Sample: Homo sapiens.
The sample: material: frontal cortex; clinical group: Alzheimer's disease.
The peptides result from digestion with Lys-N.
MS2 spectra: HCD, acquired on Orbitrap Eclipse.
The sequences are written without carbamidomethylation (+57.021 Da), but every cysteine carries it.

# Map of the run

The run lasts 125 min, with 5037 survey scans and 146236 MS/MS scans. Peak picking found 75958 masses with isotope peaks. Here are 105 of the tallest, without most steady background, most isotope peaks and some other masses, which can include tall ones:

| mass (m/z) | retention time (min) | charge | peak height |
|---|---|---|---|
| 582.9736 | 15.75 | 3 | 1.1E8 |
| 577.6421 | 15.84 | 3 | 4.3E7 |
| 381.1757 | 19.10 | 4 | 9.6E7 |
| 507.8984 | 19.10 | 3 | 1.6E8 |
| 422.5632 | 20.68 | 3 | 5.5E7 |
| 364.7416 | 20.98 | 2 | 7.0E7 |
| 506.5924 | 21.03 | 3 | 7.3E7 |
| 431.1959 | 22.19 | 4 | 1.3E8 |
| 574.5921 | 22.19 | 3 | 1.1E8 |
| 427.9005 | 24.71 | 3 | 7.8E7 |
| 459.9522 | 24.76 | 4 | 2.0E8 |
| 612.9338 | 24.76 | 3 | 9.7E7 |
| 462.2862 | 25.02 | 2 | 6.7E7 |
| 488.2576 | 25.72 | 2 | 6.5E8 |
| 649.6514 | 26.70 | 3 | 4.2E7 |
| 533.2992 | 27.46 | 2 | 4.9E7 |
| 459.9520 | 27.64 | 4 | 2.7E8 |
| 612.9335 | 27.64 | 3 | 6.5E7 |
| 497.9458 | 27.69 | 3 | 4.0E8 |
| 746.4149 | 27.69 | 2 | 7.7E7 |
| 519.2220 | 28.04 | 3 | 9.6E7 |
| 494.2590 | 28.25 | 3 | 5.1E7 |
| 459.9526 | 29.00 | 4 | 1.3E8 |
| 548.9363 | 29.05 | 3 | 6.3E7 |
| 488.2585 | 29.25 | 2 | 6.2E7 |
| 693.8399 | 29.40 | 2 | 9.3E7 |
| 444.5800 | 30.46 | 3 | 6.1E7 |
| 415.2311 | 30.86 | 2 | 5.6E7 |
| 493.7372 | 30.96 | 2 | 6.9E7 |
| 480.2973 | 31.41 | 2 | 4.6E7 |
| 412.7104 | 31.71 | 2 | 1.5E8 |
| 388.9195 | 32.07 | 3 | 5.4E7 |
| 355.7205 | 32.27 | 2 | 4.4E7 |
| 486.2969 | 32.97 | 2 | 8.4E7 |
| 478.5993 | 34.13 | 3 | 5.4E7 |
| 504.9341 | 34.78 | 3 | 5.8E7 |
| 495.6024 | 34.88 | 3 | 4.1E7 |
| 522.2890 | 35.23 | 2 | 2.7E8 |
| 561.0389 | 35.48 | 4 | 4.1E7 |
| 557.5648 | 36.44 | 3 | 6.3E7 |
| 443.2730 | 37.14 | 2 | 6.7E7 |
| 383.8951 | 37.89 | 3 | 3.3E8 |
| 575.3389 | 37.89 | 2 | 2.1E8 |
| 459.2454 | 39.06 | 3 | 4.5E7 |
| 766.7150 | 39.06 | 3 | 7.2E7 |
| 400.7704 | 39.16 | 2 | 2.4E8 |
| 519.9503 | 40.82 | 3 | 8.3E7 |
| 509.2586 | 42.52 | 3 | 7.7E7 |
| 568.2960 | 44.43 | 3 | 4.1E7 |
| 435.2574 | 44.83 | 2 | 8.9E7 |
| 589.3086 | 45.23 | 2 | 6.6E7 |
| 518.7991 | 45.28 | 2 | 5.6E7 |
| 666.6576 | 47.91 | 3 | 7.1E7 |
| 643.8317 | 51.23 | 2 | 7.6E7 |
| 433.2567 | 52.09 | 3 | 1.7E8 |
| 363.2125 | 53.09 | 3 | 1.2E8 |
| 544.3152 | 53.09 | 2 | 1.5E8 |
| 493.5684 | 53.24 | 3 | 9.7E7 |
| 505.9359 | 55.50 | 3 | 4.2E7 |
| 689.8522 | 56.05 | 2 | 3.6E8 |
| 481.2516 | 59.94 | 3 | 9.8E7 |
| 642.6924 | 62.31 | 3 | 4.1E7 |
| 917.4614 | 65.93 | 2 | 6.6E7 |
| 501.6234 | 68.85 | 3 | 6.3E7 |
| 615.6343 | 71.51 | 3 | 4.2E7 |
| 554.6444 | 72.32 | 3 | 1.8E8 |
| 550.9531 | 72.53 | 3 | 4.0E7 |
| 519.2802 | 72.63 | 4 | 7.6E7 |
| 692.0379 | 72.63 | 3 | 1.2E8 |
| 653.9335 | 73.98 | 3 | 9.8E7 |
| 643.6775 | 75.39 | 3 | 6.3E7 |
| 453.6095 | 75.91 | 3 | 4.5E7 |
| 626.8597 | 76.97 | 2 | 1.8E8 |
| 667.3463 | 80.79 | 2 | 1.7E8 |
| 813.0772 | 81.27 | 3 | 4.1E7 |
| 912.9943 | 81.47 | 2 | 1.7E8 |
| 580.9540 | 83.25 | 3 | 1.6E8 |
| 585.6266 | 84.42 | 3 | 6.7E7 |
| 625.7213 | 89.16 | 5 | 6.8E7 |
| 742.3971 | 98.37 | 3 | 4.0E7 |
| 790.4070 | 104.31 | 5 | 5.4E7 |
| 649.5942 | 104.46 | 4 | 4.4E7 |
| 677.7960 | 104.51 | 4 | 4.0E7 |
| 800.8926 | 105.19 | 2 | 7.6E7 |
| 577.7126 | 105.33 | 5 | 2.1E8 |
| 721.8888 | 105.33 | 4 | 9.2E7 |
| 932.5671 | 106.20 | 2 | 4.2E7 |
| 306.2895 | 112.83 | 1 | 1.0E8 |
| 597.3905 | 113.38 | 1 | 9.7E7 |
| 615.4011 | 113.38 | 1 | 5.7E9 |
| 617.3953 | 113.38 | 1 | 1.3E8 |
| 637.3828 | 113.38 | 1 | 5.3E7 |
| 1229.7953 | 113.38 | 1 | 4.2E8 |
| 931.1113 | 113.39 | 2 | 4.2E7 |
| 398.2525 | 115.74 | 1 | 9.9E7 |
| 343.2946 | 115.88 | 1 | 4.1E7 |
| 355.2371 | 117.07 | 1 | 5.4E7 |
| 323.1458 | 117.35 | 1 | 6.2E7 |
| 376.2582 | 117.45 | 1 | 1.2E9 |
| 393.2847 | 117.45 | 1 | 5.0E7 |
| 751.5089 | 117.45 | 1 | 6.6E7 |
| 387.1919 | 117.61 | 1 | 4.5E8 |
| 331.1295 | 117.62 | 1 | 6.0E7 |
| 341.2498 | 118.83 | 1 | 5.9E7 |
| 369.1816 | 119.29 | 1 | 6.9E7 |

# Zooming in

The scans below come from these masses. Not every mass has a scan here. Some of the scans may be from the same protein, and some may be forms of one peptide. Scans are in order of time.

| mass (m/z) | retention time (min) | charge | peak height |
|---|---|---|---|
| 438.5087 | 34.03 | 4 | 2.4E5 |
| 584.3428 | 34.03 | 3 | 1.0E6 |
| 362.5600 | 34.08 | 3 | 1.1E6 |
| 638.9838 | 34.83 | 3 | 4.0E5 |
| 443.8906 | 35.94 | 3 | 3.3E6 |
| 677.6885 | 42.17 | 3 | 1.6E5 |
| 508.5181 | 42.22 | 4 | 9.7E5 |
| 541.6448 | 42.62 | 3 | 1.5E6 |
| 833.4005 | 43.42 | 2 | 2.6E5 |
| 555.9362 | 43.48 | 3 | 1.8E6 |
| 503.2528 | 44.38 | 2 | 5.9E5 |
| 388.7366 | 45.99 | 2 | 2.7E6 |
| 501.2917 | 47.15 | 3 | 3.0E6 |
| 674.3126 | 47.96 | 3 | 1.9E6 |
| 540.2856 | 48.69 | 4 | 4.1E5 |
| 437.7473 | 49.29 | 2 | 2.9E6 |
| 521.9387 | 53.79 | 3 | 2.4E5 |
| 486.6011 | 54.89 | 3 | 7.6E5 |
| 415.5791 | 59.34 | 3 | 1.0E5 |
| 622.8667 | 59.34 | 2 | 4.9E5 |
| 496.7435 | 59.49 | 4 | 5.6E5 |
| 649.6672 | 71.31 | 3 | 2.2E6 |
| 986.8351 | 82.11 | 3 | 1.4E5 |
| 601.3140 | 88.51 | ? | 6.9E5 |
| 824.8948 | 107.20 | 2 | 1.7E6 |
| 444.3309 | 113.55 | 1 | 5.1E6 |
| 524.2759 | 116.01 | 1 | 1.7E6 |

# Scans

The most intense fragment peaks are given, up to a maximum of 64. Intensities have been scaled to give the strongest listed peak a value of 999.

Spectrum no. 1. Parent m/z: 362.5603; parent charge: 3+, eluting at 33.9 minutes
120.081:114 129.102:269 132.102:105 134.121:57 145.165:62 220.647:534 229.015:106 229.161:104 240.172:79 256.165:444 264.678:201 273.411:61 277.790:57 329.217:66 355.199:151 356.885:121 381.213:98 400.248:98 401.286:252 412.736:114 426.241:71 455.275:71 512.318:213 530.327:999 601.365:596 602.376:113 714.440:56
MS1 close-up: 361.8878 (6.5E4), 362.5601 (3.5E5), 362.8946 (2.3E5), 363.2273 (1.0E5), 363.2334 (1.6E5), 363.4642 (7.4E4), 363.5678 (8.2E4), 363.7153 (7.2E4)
Peak assignments: [(132.102, "y1"), (401.286, "y3"), (530.327, "y4"), (601.365, "y5"), (129.102, "b2++"), (512.318, "y4-H2O"), (240.172, "b2-NH3"), (355.199, "b3-NH3"), (412.736, "b7-NH3++"), (356.885, "p-NH3+++")]
Potential peptides:
- KKDIAERLL (near certain)

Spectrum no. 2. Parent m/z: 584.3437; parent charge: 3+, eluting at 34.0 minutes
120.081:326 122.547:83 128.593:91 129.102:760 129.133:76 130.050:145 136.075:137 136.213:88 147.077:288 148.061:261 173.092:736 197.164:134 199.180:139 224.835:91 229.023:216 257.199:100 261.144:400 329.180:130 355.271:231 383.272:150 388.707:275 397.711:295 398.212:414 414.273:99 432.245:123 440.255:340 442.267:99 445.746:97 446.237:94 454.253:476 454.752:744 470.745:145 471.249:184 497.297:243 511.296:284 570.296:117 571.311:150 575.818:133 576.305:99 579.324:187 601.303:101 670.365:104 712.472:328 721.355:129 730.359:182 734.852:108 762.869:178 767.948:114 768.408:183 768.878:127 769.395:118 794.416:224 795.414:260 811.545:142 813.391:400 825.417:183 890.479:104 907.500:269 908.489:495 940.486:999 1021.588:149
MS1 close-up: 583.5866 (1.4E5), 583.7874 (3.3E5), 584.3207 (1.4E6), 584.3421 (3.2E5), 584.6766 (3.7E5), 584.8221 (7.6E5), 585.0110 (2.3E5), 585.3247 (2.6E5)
Peak assignments: [(173.092, "y2"), (940.486, "y9"), (470.745, "y9++"), (257.199, "b2"), (129.102, "b2++"), (712.472, "b7"), (811.545, "b8"), (825.417, "y8-H2O"), (355.271, "internal KLI"), (570.296, "internal PQRTS")]
Potential peptides:
- KKLIGTAVPQRTSPTGP (very likely)
Looks chimeric with: KEAIHSQLLE, 2+, precursor 584.32. Ions: y1 148.061, y2 261.144, b3 329.180, b4 442.267, b5 579.324, b7 794.416, b8 907.500

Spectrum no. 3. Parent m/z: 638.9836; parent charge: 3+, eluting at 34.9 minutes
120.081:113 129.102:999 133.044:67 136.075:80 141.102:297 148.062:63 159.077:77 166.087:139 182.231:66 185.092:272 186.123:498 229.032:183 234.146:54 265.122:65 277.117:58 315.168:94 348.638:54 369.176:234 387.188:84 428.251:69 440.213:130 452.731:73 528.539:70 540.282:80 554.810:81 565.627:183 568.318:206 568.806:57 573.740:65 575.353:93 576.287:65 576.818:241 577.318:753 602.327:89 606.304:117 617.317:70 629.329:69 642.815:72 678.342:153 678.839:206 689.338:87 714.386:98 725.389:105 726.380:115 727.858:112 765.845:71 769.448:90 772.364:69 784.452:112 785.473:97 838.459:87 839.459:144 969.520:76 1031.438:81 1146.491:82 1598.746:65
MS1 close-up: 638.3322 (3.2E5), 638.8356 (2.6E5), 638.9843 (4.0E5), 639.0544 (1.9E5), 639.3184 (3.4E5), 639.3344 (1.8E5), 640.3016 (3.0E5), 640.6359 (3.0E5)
Peak assignments: [(148.062, "y1"), (186.123, "b2"), (315.168, "b3"), (629.329, "b6"), (387.188, "b8++")]
Potential peptides:
- KGEKGESGALGPSGLPGSTGE (likely)

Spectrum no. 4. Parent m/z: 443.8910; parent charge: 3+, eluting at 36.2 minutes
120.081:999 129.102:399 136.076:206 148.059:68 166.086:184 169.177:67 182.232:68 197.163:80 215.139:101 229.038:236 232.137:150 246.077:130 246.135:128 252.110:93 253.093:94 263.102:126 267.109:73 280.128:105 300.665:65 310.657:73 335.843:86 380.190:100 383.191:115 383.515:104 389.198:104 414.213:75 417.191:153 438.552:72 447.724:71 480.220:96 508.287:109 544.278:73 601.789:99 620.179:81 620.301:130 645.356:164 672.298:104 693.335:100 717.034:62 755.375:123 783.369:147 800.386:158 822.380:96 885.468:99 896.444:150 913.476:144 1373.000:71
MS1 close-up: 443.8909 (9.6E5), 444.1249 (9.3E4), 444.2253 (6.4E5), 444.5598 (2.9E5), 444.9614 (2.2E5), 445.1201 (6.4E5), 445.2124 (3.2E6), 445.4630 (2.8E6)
Peak assignments: [(166.086, "y1"), (280.128, "y2"), (417.191, "y3"), (693.335, "y5"), (822.380, "y6"), (480.220, "y7++"), (508.287, "b4"), (800.386, "b6"), (913.476, "b7"), (263.102, "y2-NH3"), (246.135, "b4-NH3++"), (620.301, "b5-NH3"), (310.657, "b5-NH3++"), (783.369, "b6-NH3"), (896.444, "b7-NH3"), (252.110, "internal HN"), (267.109, "internal EH"), (380.190, "internal LEH"), (414.213, "internal YIH"), (120.081, "imm F"), (136.076, "imm Y")]
Potential peptides:
- KLEHEYIHNF (near certain)

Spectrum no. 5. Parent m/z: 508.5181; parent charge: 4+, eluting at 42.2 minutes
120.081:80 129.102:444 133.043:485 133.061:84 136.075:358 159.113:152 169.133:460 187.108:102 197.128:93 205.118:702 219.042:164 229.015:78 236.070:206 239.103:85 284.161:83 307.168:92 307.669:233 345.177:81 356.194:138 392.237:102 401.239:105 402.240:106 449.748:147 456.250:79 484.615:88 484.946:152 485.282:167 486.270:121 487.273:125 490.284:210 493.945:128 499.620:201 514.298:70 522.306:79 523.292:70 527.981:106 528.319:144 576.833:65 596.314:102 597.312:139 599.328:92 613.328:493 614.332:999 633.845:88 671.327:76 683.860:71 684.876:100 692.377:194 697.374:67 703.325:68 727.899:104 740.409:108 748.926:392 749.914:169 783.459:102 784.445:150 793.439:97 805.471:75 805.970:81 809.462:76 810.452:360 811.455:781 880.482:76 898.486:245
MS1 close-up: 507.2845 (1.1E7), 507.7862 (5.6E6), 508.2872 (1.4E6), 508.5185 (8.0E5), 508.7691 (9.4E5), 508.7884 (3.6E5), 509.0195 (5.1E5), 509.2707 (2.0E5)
Peak assignments: [(236.070, "y2"), (345.177, "b3"), (703.325, "b6"), (692.377, "b12++"), (748.926, "b13++"), (499.620, "b13+++"), (805.471, "b14++"), (898.486, "b16++"), (599.328, "b16+++"), (576.833, "b10-NH3++"), (633.845, "b11-H2O++"), (683.860, "b12-NH3++"), (740.409, "b13-NH3++"), (133.043, "imm C(cam)"), (805.970, "b14++ M+1")]
Potential peptides:
- KTDSRDKPLKDVIIADCG (very likely)

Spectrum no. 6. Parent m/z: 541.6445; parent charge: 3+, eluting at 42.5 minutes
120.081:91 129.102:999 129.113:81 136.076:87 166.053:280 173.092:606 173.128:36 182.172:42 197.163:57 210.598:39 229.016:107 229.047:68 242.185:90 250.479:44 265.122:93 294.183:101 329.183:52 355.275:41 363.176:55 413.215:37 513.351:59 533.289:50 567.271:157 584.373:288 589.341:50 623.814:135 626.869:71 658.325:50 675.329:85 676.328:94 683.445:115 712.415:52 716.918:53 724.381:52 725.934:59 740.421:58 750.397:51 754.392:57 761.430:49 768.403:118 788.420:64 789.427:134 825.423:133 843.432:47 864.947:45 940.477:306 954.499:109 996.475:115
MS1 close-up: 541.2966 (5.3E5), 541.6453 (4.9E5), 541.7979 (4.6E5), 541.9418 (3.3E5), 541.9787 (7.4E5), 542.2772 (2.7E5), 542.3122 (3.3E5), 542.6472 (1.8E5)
Against scan 2, the neutral mass is about 128.10 Da lighter. Recurring here: scan 2's y2 and y9. Moved by the same mass: that scan's b7 to 584.373 (b6 here), b8 to 683.445 (b7 here).
Peak assignments: [(173.092, "y2"), (843.432, "y8"), (940.477, "y9"), (242.185, "b2"), (355.275, "b3"), (584.373, "b6"), (683.445, "b7"), (626.869, "b12++"), (725.934, "b14++"), (825.423, "y8-H2O"), (413.215, "y8-H2O++"), (716.918, "b14-H2O++"), (329.183, "internal GTAV"), (129.113, "imm R")]
Potential peptides:
- KLIGTAVPQRTSPTGP (very likely)

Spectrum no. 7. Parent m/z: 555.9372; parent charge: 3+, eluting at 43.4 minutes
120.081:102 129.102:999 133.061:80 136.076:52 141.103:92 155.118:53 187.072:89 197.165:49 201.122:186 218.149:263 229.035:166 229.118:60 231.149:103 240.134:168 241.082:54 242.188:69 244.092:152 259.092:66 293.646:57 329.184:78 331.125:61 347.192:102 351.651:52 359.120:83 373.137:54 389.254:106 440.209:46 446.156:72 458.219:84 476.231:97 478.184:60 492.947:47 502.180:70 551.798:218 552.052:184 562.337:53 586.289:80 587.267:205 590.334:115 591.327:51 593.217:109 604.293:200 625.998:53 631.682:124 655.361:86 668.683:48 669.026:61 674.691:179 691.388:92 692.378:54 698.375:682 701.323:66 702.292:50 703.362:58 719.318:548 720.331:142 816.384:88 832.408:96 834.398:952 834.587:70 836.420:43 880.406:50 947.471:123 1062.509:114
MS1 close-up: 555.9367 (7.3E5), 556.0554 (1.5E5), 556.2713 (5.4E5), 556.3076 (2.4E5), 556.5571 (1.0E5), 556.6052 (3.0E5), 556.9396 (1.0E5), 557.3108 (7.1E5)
Peak assignments: [(218.149, "y2"), (347.192, "y3"), (476.231, "y4"), (604.293, "y5"), (719.318, "y6"), (832.408, "y7"), (242.188, "b2"), (389.254, "b3"), (590.334, "b6"), (834.398, "b8"), (947.471, "b9"), (1062.509, "b10"), (201.122, "y2-NH3"), (329.184, "y3-H2O"), (458.219, "y4-H2O"), (586.289, "y5-H2O"), (587.267, "y5-NH3"), (293.646, "y5-H2O++"), (702.292, "y6-NH3"), (351.651, "y6-NH3++"), (816.384, "b8-H2O"), (562.337, "a6"), (187.072, "internal GE"), (229.118, "internal DL"), (241.082, "internal EE-H2O"), (244.092, "internal DQ"), (259.092, "internal EE"), (331.125, "internal SGGE"), (359.120, "internal GGED"), (373.137, "internal DQE"), (502.180, "internal DQEE"), (120.081, "imm F")]
Potential peptides:
- KIFSGGEDLDQEEKA (near certain)

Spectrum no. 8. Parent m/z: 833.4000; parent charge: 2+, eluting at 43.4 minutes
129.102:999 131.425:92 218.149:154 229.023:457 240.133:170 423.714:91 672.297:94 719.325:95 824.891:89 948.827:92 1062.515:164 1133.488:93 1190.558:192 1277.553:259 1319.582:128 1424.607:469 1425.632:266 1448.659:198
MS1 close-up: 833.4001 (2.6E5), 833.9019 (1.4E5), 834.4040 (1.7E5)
The same neutral mass as scan 7, at another charge and at about the same time. Shared peaks include that scan's b10, y2 and y6.
Peak assignments: [(218.149, "y2"), (719.325, "y6"), (1133.488, "y10"), (1277.553, "y12"), (1424.607, "y13"), (1062.515, "b10"), (1190.558, "b11"), (1448.659, "b13"), (824.891, "p-NH3++")]
Potential peptides:
- KIFSGGEDLDQEEKA (near certain)

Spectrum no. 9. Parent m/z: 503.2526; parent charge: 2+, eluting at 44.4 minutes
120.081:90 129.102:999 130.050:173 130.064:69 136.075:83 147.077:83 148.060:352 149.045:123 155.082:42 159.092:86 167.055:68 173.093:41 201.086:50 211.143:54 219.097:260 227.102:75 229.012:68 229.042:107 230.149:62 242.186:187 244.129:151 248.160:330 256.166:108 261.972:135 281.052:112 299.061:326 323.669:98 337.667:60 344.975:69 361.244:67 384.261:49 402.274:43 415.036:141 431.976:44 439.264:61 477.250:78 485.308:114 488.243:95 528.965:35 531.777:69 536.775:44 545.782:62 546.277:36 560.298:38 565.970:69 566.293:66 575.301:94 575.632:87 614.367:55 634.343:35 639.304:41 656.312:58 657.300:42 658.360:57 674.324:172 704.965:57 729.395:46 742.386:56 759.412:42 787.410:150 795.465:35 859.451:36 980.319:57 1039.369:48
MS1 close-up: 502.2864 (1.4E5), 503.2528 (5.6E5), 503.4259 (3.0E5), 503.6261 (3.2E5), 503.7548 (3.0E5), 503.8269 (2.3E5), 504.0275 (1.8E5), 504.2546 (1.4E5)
Peak assignments: [(148.060, "y1"), (219.097, "y2"), (488.243, "b5"), (674.324, "b6"), (337.667, "b6++"), (787.410, "b7"), (130.050, "y1-H2O"), (201.086, "y2-H2O"), (656.312, "b6-H2O"), (657.300, "b6-NH3"), (759.412, "a7"), (159.092, "imm W")]
Potential peptides:
- KSANSWLAE (very likely)

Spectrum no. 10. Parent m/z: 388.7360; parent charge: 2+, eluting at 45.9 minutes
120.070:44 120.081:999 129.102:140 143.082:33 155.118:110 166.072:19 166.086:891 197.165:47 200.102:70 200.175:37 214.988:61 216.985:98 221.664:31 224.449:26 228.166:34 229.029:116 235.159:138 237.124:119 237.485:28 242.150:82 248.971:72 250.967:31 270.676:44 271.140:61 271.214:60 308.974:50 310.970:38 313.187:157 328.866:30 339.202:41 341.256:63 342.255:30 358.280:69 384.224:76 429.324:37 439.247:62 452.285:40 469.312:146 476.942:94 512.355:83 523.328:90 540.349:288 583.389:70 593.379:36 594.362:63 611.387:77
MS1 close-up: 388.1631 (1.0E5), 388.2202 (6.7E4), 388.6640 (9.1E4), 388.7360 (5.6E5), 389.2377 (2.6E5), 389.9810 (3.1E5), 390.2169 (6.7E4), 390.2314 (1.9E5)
Peak assignments: [(166.086, "y1"), (237.124, "y2"), (228.166, "b2"), (341.256, "b3"), (469.312, "b4"), (235.159, "b4++"), (540.349, "b5"), (270.676, "b5++"), (611.387, "b6"), (452.285, "b4-NH3"), (523.328, "b5-NH3"), (593.379, "b6-H2O"), (594.362, "b6-NH3"), (200.175, "a2"), (512.355, "a5"), (583.389, "a6"), (143.082, "internal AA"), (200.102, "internal QA"), (242.150, "internal LQ"), (271.140, "internal QAA"), (313.187, "internal LQA"), (384.224, "internal LQAA"), (120.081, "imm F")]
Potential peptides:
- KVLQAAF (very likely)

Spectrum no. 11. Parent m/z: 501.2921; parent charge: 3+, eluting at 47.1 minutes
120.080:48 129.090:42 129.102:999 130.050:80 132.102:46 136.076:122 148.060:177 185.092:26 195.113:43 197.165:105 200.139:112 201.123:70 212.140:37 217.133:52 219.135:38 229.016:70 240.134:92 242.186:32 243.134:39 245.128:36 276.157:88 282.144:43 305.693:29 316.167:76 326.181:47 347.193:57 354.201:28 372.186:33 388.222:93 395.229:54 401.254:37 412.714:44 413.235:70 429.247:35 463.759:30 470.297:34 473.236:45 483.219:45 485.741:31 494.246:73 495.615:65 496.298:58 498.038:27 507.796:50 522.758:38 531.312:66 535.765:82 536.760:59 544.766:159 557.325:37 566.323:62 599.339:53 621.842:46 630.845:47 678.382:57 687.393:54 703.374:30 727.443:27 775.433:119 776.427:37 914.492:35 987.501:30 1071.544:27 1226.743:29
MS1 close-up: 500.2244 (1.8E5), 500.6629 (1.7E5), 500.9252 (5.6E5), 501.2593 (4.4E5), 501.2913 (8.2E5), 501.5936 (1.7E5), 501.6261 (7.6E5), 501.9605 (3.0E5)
Peak assignments: [(148.060, "y1"), (276.157, "y2"), (347.193, "y3"), (531.312, "y5"), (678.382, "y6"), (775.433, "y7"), (388.222, "y7++"), (566.323, "y10++"), (630.845, "y11++"), (687.393, "y12++"), (242.186, "b2"), (470.297, "b4"), (599.339, "b5"), (130.050, "y1-H2O"), (621.842, "y11-H2O++"), (354.201, "b3-NH3"), (495.615, "p-NH3+++"), (316.167, "internal PFA"), (429.247, "internal PFAI"), (120.080, "imm F")]
Potential peptides:
- KIEVEKPFAIAKE (near certain)

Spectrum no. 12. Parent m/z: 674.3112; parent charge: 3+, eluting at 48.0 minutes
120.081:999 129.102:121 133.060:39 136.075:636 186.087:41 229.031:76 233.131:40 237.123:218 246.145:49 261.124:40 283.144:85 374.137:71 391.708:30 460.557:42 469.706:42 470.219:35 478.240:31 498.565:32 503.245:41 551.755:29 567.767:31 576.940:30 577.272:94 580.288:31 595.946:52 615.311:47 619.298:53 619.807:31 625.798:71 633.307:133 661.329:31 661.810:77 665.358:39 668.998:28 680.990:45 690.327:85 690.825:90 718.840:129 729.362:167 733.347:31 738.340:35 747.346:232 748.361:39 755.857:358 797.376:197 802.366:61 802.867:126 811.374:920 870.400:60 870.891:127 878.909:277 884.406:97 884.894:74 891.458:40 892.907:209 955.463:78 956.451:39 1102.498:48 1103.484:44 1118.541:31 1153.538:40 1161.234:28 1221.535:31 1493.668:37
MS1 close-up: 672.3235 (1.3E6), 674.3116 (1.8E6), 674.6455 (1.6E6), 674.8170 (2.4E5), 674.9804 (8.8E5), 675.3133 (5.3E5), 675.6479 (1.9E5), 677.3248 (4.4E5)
Peak assignments: [(237.123, "y2"), (503.245, "b11++"), (633.307, "b13++"), (661.810, "b14++"), (690.327, "b15++"), (718.840, "b16++"), (1493.668, "b17"), (747.346, "b17++"), (811.374, "b18++"), (892.907, "b19++"), (738.340, "b17-H2O++"), (802.366, "b18-H2O++"), (802.867, "b18-NH3++"), (186.087, "internal GQ"), (261.124, "internal PY"), (120.081, "imm F"), (136.075, "imm Y"), (690.825, "b15++ M+1")]
Potential peptides:
- KGGNFGGRSSGPYGGGGQYFA (very likely)

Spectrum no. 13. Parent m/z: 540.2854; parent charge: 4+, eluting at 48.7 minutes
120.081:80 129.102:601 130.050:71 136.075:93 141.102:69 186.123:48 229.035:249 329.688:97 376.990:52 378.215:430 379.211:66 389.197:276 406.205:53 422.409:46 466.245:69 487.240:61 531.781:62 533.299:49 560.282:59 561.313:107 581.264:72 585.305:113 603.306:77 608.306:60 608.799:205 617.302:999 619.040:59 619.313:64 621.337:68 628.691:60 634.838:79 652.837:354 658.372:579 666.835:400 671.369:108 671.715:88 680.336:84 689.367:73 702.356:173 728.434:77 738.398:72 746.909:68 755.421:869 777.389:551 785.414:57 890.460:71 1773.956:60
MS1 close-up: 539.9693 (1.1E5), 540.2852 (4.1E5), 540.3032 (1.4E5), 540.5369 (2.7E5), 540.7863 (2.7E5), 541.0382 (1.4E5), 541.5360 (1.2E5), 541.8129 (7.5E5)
Peak assignments: [(561.313, "y4"), (658.372, "y5"), (329.688, "y5++"), (755.421, "y6"), (378.215, "y6++"), (560.282, "b10++"), (617.302, "b11++"), (666.835, "b12++"), (702.356, "b13++"), (738.398, "y6-NH3")]
Potential peptides:
- KNM(ox)QTSGRLSNVAPPCILR (very likely)

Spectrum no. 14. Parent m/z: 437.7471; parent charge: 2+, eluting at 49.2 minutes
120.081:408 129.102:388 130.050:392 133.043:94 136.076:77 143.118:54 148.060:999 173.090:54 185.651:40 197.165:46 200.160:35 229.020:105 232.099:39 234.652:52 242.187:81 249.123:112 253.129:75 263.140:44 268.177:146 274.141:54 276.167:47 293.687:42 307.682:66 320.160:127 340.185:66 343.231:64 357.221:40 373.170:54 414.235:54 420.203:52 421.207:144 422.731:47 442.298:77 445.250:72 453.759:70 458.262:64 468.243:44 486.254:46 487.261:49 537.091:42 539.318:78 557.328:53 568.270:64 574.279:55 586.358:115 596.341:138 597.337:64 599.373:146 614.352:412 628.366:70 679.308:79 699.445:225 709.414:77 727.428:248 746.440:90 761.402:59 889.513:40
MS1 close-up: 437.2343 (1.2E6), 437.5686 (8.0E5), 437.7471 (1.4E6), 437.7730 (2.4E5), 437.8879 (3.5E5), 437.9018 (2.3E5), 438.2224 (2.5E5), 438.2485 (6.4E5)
Peak assignments: [(148.060, "y1"), (242.187, "b2"), (343.231, "b3"), (442.298, "b4"), (557.328, "b5"), (614.352, "b6"), (307.682, "b6++"), (727.428, "b7"), (130.050, "y1-H2O"), (539.318, "b5-H2O"), (596.341, "b6-H2O"), (709.414, "b7-H2O"), (586.358, "a6"), (373.170, "internal TVDG")]
Potential peptides:
- KLTVDGLE (near certain)

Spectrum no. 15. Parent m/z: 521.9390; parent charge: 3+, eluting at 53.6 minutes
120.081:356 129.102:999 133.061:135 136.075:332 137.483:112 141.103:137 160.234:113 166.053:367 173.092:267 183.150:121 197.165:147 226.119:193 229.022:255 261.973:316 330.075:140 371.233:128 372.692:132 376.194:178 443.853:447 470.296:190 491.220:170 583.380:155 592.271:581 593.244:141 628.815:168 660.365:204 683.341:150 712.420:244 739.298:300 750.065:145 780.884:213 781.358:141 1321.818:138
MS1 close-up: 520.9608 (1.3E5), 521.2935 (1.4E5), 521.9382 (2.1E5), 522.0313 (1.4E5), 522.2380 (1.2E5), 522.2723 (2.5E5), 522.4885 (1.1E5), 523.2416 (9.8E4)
Peak assignments: [(376.194, "y4"), (491.220, "y5"), (592.271, "y6"), (739.298, "y7"), (371.233, "b3"), (470.296, "b4"), (583.380, "b5"), (712.420, "b6")]
Potential peptides:
- KIEVIEIM(ox)TDRGSG (near certain)

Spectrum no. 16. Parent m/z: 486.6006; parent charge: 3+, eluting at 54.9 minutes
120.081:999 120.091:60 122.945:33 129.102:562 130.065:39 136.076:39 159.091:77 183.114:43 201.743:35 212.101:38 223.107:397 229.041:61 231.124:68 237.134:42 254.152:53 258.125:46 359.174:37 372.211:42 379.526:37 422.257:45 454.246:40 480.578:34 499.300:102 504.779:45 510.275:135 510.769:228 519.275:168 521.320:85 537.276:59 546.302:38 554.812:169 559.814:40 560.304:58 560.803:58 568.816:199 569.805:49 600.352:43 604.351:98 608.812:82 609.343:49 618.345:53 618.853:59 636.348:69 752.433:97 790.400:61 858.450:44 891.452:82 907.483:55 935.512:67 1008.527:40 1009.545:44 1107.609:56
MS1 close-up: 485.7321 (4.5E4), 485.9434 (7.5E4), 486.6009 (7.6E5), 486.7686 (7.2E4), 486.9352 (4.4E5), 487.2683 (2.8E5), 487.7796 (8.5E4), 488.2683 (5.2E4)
Peak assignments: [(223.107, "y2"), (372.211, "y7++"), (858.450, "y8"), (600.352, "b5"), (519.275, "b9++"), (568.816, "b10++"), (618.345, "b11++"), (510.275, "b9-H2O++"), (510.769, "b9-NH3++"), (559.814, "b10-H2O++"), (560.304, "b10-NH3++"), (609.343, "b11-H2O++"), (237.134, "internal HV"), (258.125, "internal AW"), (359.174, "internal TAW"), (120.081, "imm F"), (159.091, "imm W"), (560.803, "b10-NH3++ M+1"), (618.853, "b11++ M+1")]
Potential peptides:
- KTAWLDGKHVVFG (very likely)

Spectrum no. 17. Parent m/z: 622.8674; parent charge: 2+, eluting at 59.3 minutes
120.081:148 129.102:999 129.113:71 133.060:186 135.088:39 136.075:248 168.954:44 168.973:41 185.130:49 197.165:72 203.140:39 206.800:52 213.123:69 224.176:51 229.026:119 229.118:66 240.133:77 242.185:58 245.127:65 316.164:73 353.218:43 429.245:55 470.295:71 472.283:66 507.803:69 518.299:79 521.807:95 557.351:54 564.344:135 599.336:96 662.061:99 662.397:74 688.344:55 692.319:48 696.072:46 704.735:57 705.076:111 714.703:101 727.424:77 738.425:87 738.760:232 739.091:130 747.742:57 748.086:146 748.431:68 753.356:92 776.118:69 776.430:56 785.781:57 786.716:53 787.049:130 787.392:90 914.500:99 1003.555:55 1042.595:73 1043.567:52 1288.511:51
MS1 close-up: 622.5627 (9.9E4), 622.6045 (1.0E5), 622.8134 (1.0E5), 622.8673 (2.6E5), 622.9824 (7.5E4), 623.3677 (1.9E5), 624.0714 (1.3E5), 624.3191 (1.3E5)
Compared with scan 11, this peptide measures about 257.13 Da lighter. Recurring here: scan 11's b2, b4 and b5. Shifted by that mass: that scan's y7 to 518.299 (y5 here).
Peak assignments: [(203.140, "y2"), (518.299, "y5"), (1003.555, "y9"), (242.185, "b2"), (470.295, "b4"), (599.336, "b5"), (727.424, "b6"), (1042.595, "b9"), (521.807, "b9++"), (185.130, "y2-H2O"), (429.245, "y8-NH3++"), (224.176, "b2-H2O"), (353.218, "b3-H2O"), (120.081, "imm F")]
Potential peptides:
- KIEVEKPFAIA (near certain)

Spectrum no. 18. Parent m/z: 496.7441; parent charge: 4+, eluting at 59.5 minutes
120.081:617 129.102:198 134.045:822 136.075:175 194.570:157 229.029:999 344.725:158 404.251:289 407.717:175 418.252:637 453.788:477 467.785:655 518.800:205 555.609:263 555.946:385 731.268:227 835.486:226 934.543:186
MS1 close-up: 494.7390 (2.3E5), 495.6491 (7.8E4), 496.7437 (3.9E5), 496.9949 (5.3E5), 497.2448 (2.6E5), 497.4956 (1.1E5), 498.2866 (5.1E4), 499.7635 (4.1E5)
Peak assignments: [(134.045, "y1"), (129.102, "b2++"), (835.486, "b7"), (418.252, "b7++"), (467.785, "b8++"), (555.609, "b14+++"), (120.081, "imm F"), (555.946, "b14+++ M+1")]
Potential peptides:
- KKRGFAFVTFDDHDSVD (very likely)

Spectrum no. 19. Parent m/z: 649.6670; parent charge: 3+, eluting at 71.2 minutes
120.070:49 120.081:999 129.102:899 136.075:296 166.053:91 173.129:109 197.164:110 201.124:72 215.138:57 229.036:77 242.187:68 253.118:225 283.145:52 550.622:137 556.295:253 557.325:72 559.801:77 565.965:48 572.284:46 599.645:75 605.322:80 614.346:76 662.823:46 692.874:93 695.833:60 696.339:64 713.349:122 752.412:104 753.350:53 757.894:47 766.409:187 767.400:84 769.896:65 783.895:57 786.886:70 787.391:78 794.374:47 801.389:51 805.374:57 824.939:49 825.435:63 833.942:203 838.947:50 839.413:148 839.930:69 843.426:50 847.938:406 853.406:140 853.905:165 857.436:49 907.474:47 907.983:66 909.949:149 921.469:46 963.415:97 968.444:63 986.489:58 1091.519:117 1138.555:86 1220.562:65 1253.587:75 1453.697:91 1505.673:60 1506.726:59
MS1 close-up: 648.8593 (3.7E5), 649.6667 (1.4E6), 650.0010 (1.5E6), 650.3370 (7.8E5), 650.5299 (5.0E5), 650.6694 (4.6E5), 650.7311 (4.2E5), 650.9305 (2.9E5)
Against scan 14, the neutral mass is about 1072.50 Da heavier. Shared peaks include that scan's b2, b5 and b6. Shifted by that mass: scan 14's y1 to 1220.562 (y9 here).
Peak assignments: [(253.118, "y2"), (963.415, "y7"), (1091.519, "y8"), (1220.562, "y9"), (695.833, "y11++"), (1505.673, "y12"), (753.350, "y12++"), (853.406, "y14++"), (909.949, "y15++"), (242.187, "b2"), (557.325, "b5"), (614.346, "b6"), (692.874, "b12++"), (766.409, "b13++"), (847.938, "b14++"), (921.469, "b15++"), (794.374, "y13-NH3++"), (757.894, "b13-NH3++"), (838.947, "b14-H2O++"), (839.413, "b14-NH3++"), (173.129, "internal TV-CO"), (201.124, "internal TV"), (215.138, "internal LT"), (120.081, "imm F"), (136.075, "imm Y"), (696.339, "y11++ M+1"), (853.905, "y14++ M+1")]
Potential peptides:
- KLTVDGLEKERDFYFS (near certain)

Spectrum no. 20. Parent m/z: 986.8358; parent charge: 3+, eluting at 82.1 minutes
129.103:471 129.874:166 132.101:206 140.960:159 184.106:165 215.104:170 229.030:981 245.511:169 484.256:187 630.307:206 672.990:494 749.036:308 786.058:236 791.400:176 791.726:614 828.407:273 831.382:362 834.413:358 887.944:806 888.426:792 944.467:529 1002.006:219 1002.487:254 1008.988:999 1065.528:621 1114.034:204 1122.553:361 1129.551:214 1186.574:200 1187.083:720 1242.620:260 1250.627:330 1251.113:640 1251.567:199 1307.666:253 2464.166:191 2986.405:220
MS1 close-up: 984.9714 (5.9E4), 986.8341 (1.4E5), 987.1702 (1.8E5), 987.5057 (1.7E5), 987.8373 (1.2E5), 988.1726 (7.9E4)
Peak assignments: [(132.101, "y1"), (831.382, "b16++"), (944.467, "b18++"), (1008.988, "b19++"), (1065.528, "b20++"), (1122.553, "b21++"), (1186.574, "b22++"), (1114.034, "b21-NH3++")]
Potential peptides:
- KNPPSARN(deam)GGHETDAQILELNQQLVDL (likely)
- KN(deam)PPSARNGGHETDAQILELNQQLVDL (long shot)

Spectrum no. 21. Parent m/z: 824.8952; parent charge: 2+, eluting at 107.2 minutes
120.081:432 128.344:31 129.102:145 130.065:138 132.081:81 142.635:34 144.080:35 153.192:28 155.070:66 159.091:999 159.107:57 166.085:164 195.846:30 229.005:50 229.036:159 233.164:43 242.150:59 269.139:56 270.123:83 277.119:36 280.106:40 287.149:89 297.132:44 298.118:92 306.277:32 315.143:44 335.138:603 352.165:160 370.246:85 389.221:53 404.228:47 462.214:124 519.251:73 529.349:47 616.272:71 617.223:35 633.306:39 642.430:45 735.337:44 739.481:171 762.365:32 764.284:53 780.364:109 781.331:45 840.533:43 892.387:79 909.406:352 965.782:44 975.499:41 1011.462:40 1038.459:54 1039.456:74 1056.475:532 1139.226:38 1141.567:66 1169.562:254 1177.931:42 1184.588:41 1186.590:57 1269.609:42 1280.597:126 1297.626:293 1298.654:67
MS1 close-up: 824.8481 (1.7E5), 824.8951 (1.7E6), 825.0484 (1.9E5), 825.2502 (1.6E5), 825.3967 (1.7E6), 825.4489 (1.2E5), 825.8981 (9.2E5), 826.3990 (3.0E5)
Peak assignments: [(166.085, "y1"), (352.165, "y2"), (404.228, "b3"), (519.251, "b4"), (633.306, "b5"), (780.364, "b6"), (909.406, "b7"), (1056.475, "b8"), (1169.562, "b9"), (1297.626, "b10"), (462.214, "y3-H2O"), (616.272, "b5-NH3"), (892.387, "b7-NH3"), (1038.459, "b8-H2O"), (1039.456, "b8-NH3"), (1280.597, "b10-NH3"), (1141.567, "a9"), (242.150, "internal IQ"), (277.119, "internal FE"), (287.149, "internal QW-CO"), (315.143, "internal QW"), (120.081, "imm F"), (159.091, "imm W")]
Potential peptides:
- KFQDNFEFIQWF (near certain)

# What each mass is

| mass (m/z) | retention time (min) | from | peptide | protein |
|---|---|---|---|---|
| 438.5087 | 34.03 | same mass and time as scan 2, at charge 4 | KKLIGTAVPQRTSPTGP | MAPRE3 |
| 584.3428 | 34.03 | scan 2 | KKLIGTAVPQRTSPTGP | MAPRE3 |
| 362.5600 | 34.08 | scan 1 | KKDIAERLL | KIAA0513 |
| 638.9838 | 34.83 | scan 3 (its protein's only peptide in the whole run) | KGEKGESGALGPSGLPGSTGE (uncertain) | COL16A1, if the peptide is right (rests on one peptide) |
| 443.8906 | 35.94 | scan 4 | KLEHEYIHNF | MAPRE3 (or a close relative) |
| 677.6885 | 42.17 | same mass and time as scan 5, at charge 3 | KTDSRDKPLKDVIIADCG | PPIB |
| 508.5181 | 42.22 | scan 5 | KTDSRDKPLKDVIIADCG | PPIB |
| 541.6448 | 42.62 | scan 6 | KLIGTAVPQRTSPTGP | MAPRE3 |
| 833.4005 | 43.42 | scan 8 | KIFSGGEDLDQEEKA | KIAA0513 |
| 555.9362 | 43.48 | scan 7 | KIFSGGEDLDQEEKA | KIAA0513 |
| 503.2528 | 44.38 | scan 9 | KSANSWLAE | KIAA0513 |
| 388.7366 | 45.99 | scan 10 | KVLQAAF | MAPRE3 |
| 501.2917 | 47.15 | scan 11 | KIEVEKPFAIAKE | PPIB |
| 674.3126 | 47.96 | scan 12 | KGGNFGGRSSGPYGGGGQYFA | HNRNPA1 (or a close relative) |
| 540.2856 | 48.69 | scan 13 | KNM(ox)QTSGRLSNVAPPCILR | MAPRE3 |
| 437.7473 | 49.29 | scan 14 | KLTVDGLE | MAPRE3 |
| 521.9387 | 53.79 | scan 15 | KIEVIEIM(ox)TDRGSG | HNRNPA1 (or a close relative) |
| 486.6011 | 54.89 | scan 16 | KTAWLDGKHVVFG | PPIB |
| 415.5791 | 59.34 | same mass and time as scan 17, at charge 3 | KIEVEKPFAIA | PPIB |
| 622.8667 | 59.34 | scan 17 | KIEVEKPFAIA | PPIB |
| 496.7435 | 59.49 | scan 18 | KKRGFAFVTFDDHDSVD | HNRNPA1 (or a close relative) |
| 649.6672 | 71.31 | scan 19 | KLTVDGLEKERDFYFS | MAPRE3 |
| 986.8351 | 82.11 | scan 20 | KNPPSARN(deam)GGHETDAQILELNQQLVDL (uncertain) | MAPRE3, if the peptide is right |
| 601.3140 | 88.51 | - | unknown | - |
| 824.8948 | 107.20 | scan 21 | KFQDNFEFIQWF | MAPRE3 |
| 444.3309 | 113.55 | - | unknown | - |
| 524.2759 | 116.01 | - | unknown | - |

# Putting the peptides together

- Scans 1, 7, 8 and 9: 3 peptides of Uncharacterized protein KIAA0513 (KIAA0513, O60268). These scans cover residues 105-119 and 214-231 of its 411 residues.
- Scans 2, 4, 6, 10, 13, 14, 19 and 21: 8 peptides of Microtubule-associated protein RP/EB family member 3 (MAPRE3, Q9UPY8). These scans cover residues 66-82, 100-111, 150-185 and 213-228 of its 281 residues. 1 of the peptides could also come from a close relative. Scan 20 may belong here too.
- Scans 5, 11, 16 and 17: 4 peptides of Peptidyl-prolyl cis-trans isomerase B (PPIB, P23284). These scans cover residues 158-170 and 186-216 of its 216 residues.
- Scans 12, 15 and 18: 3 peptides of Heterogeneous nuclear ribonucleoprotein A1 (HNRNPA1, P09651). These scans cover residues 130-160 and 329-349 of its 372 residues. Each could also come from a close relative.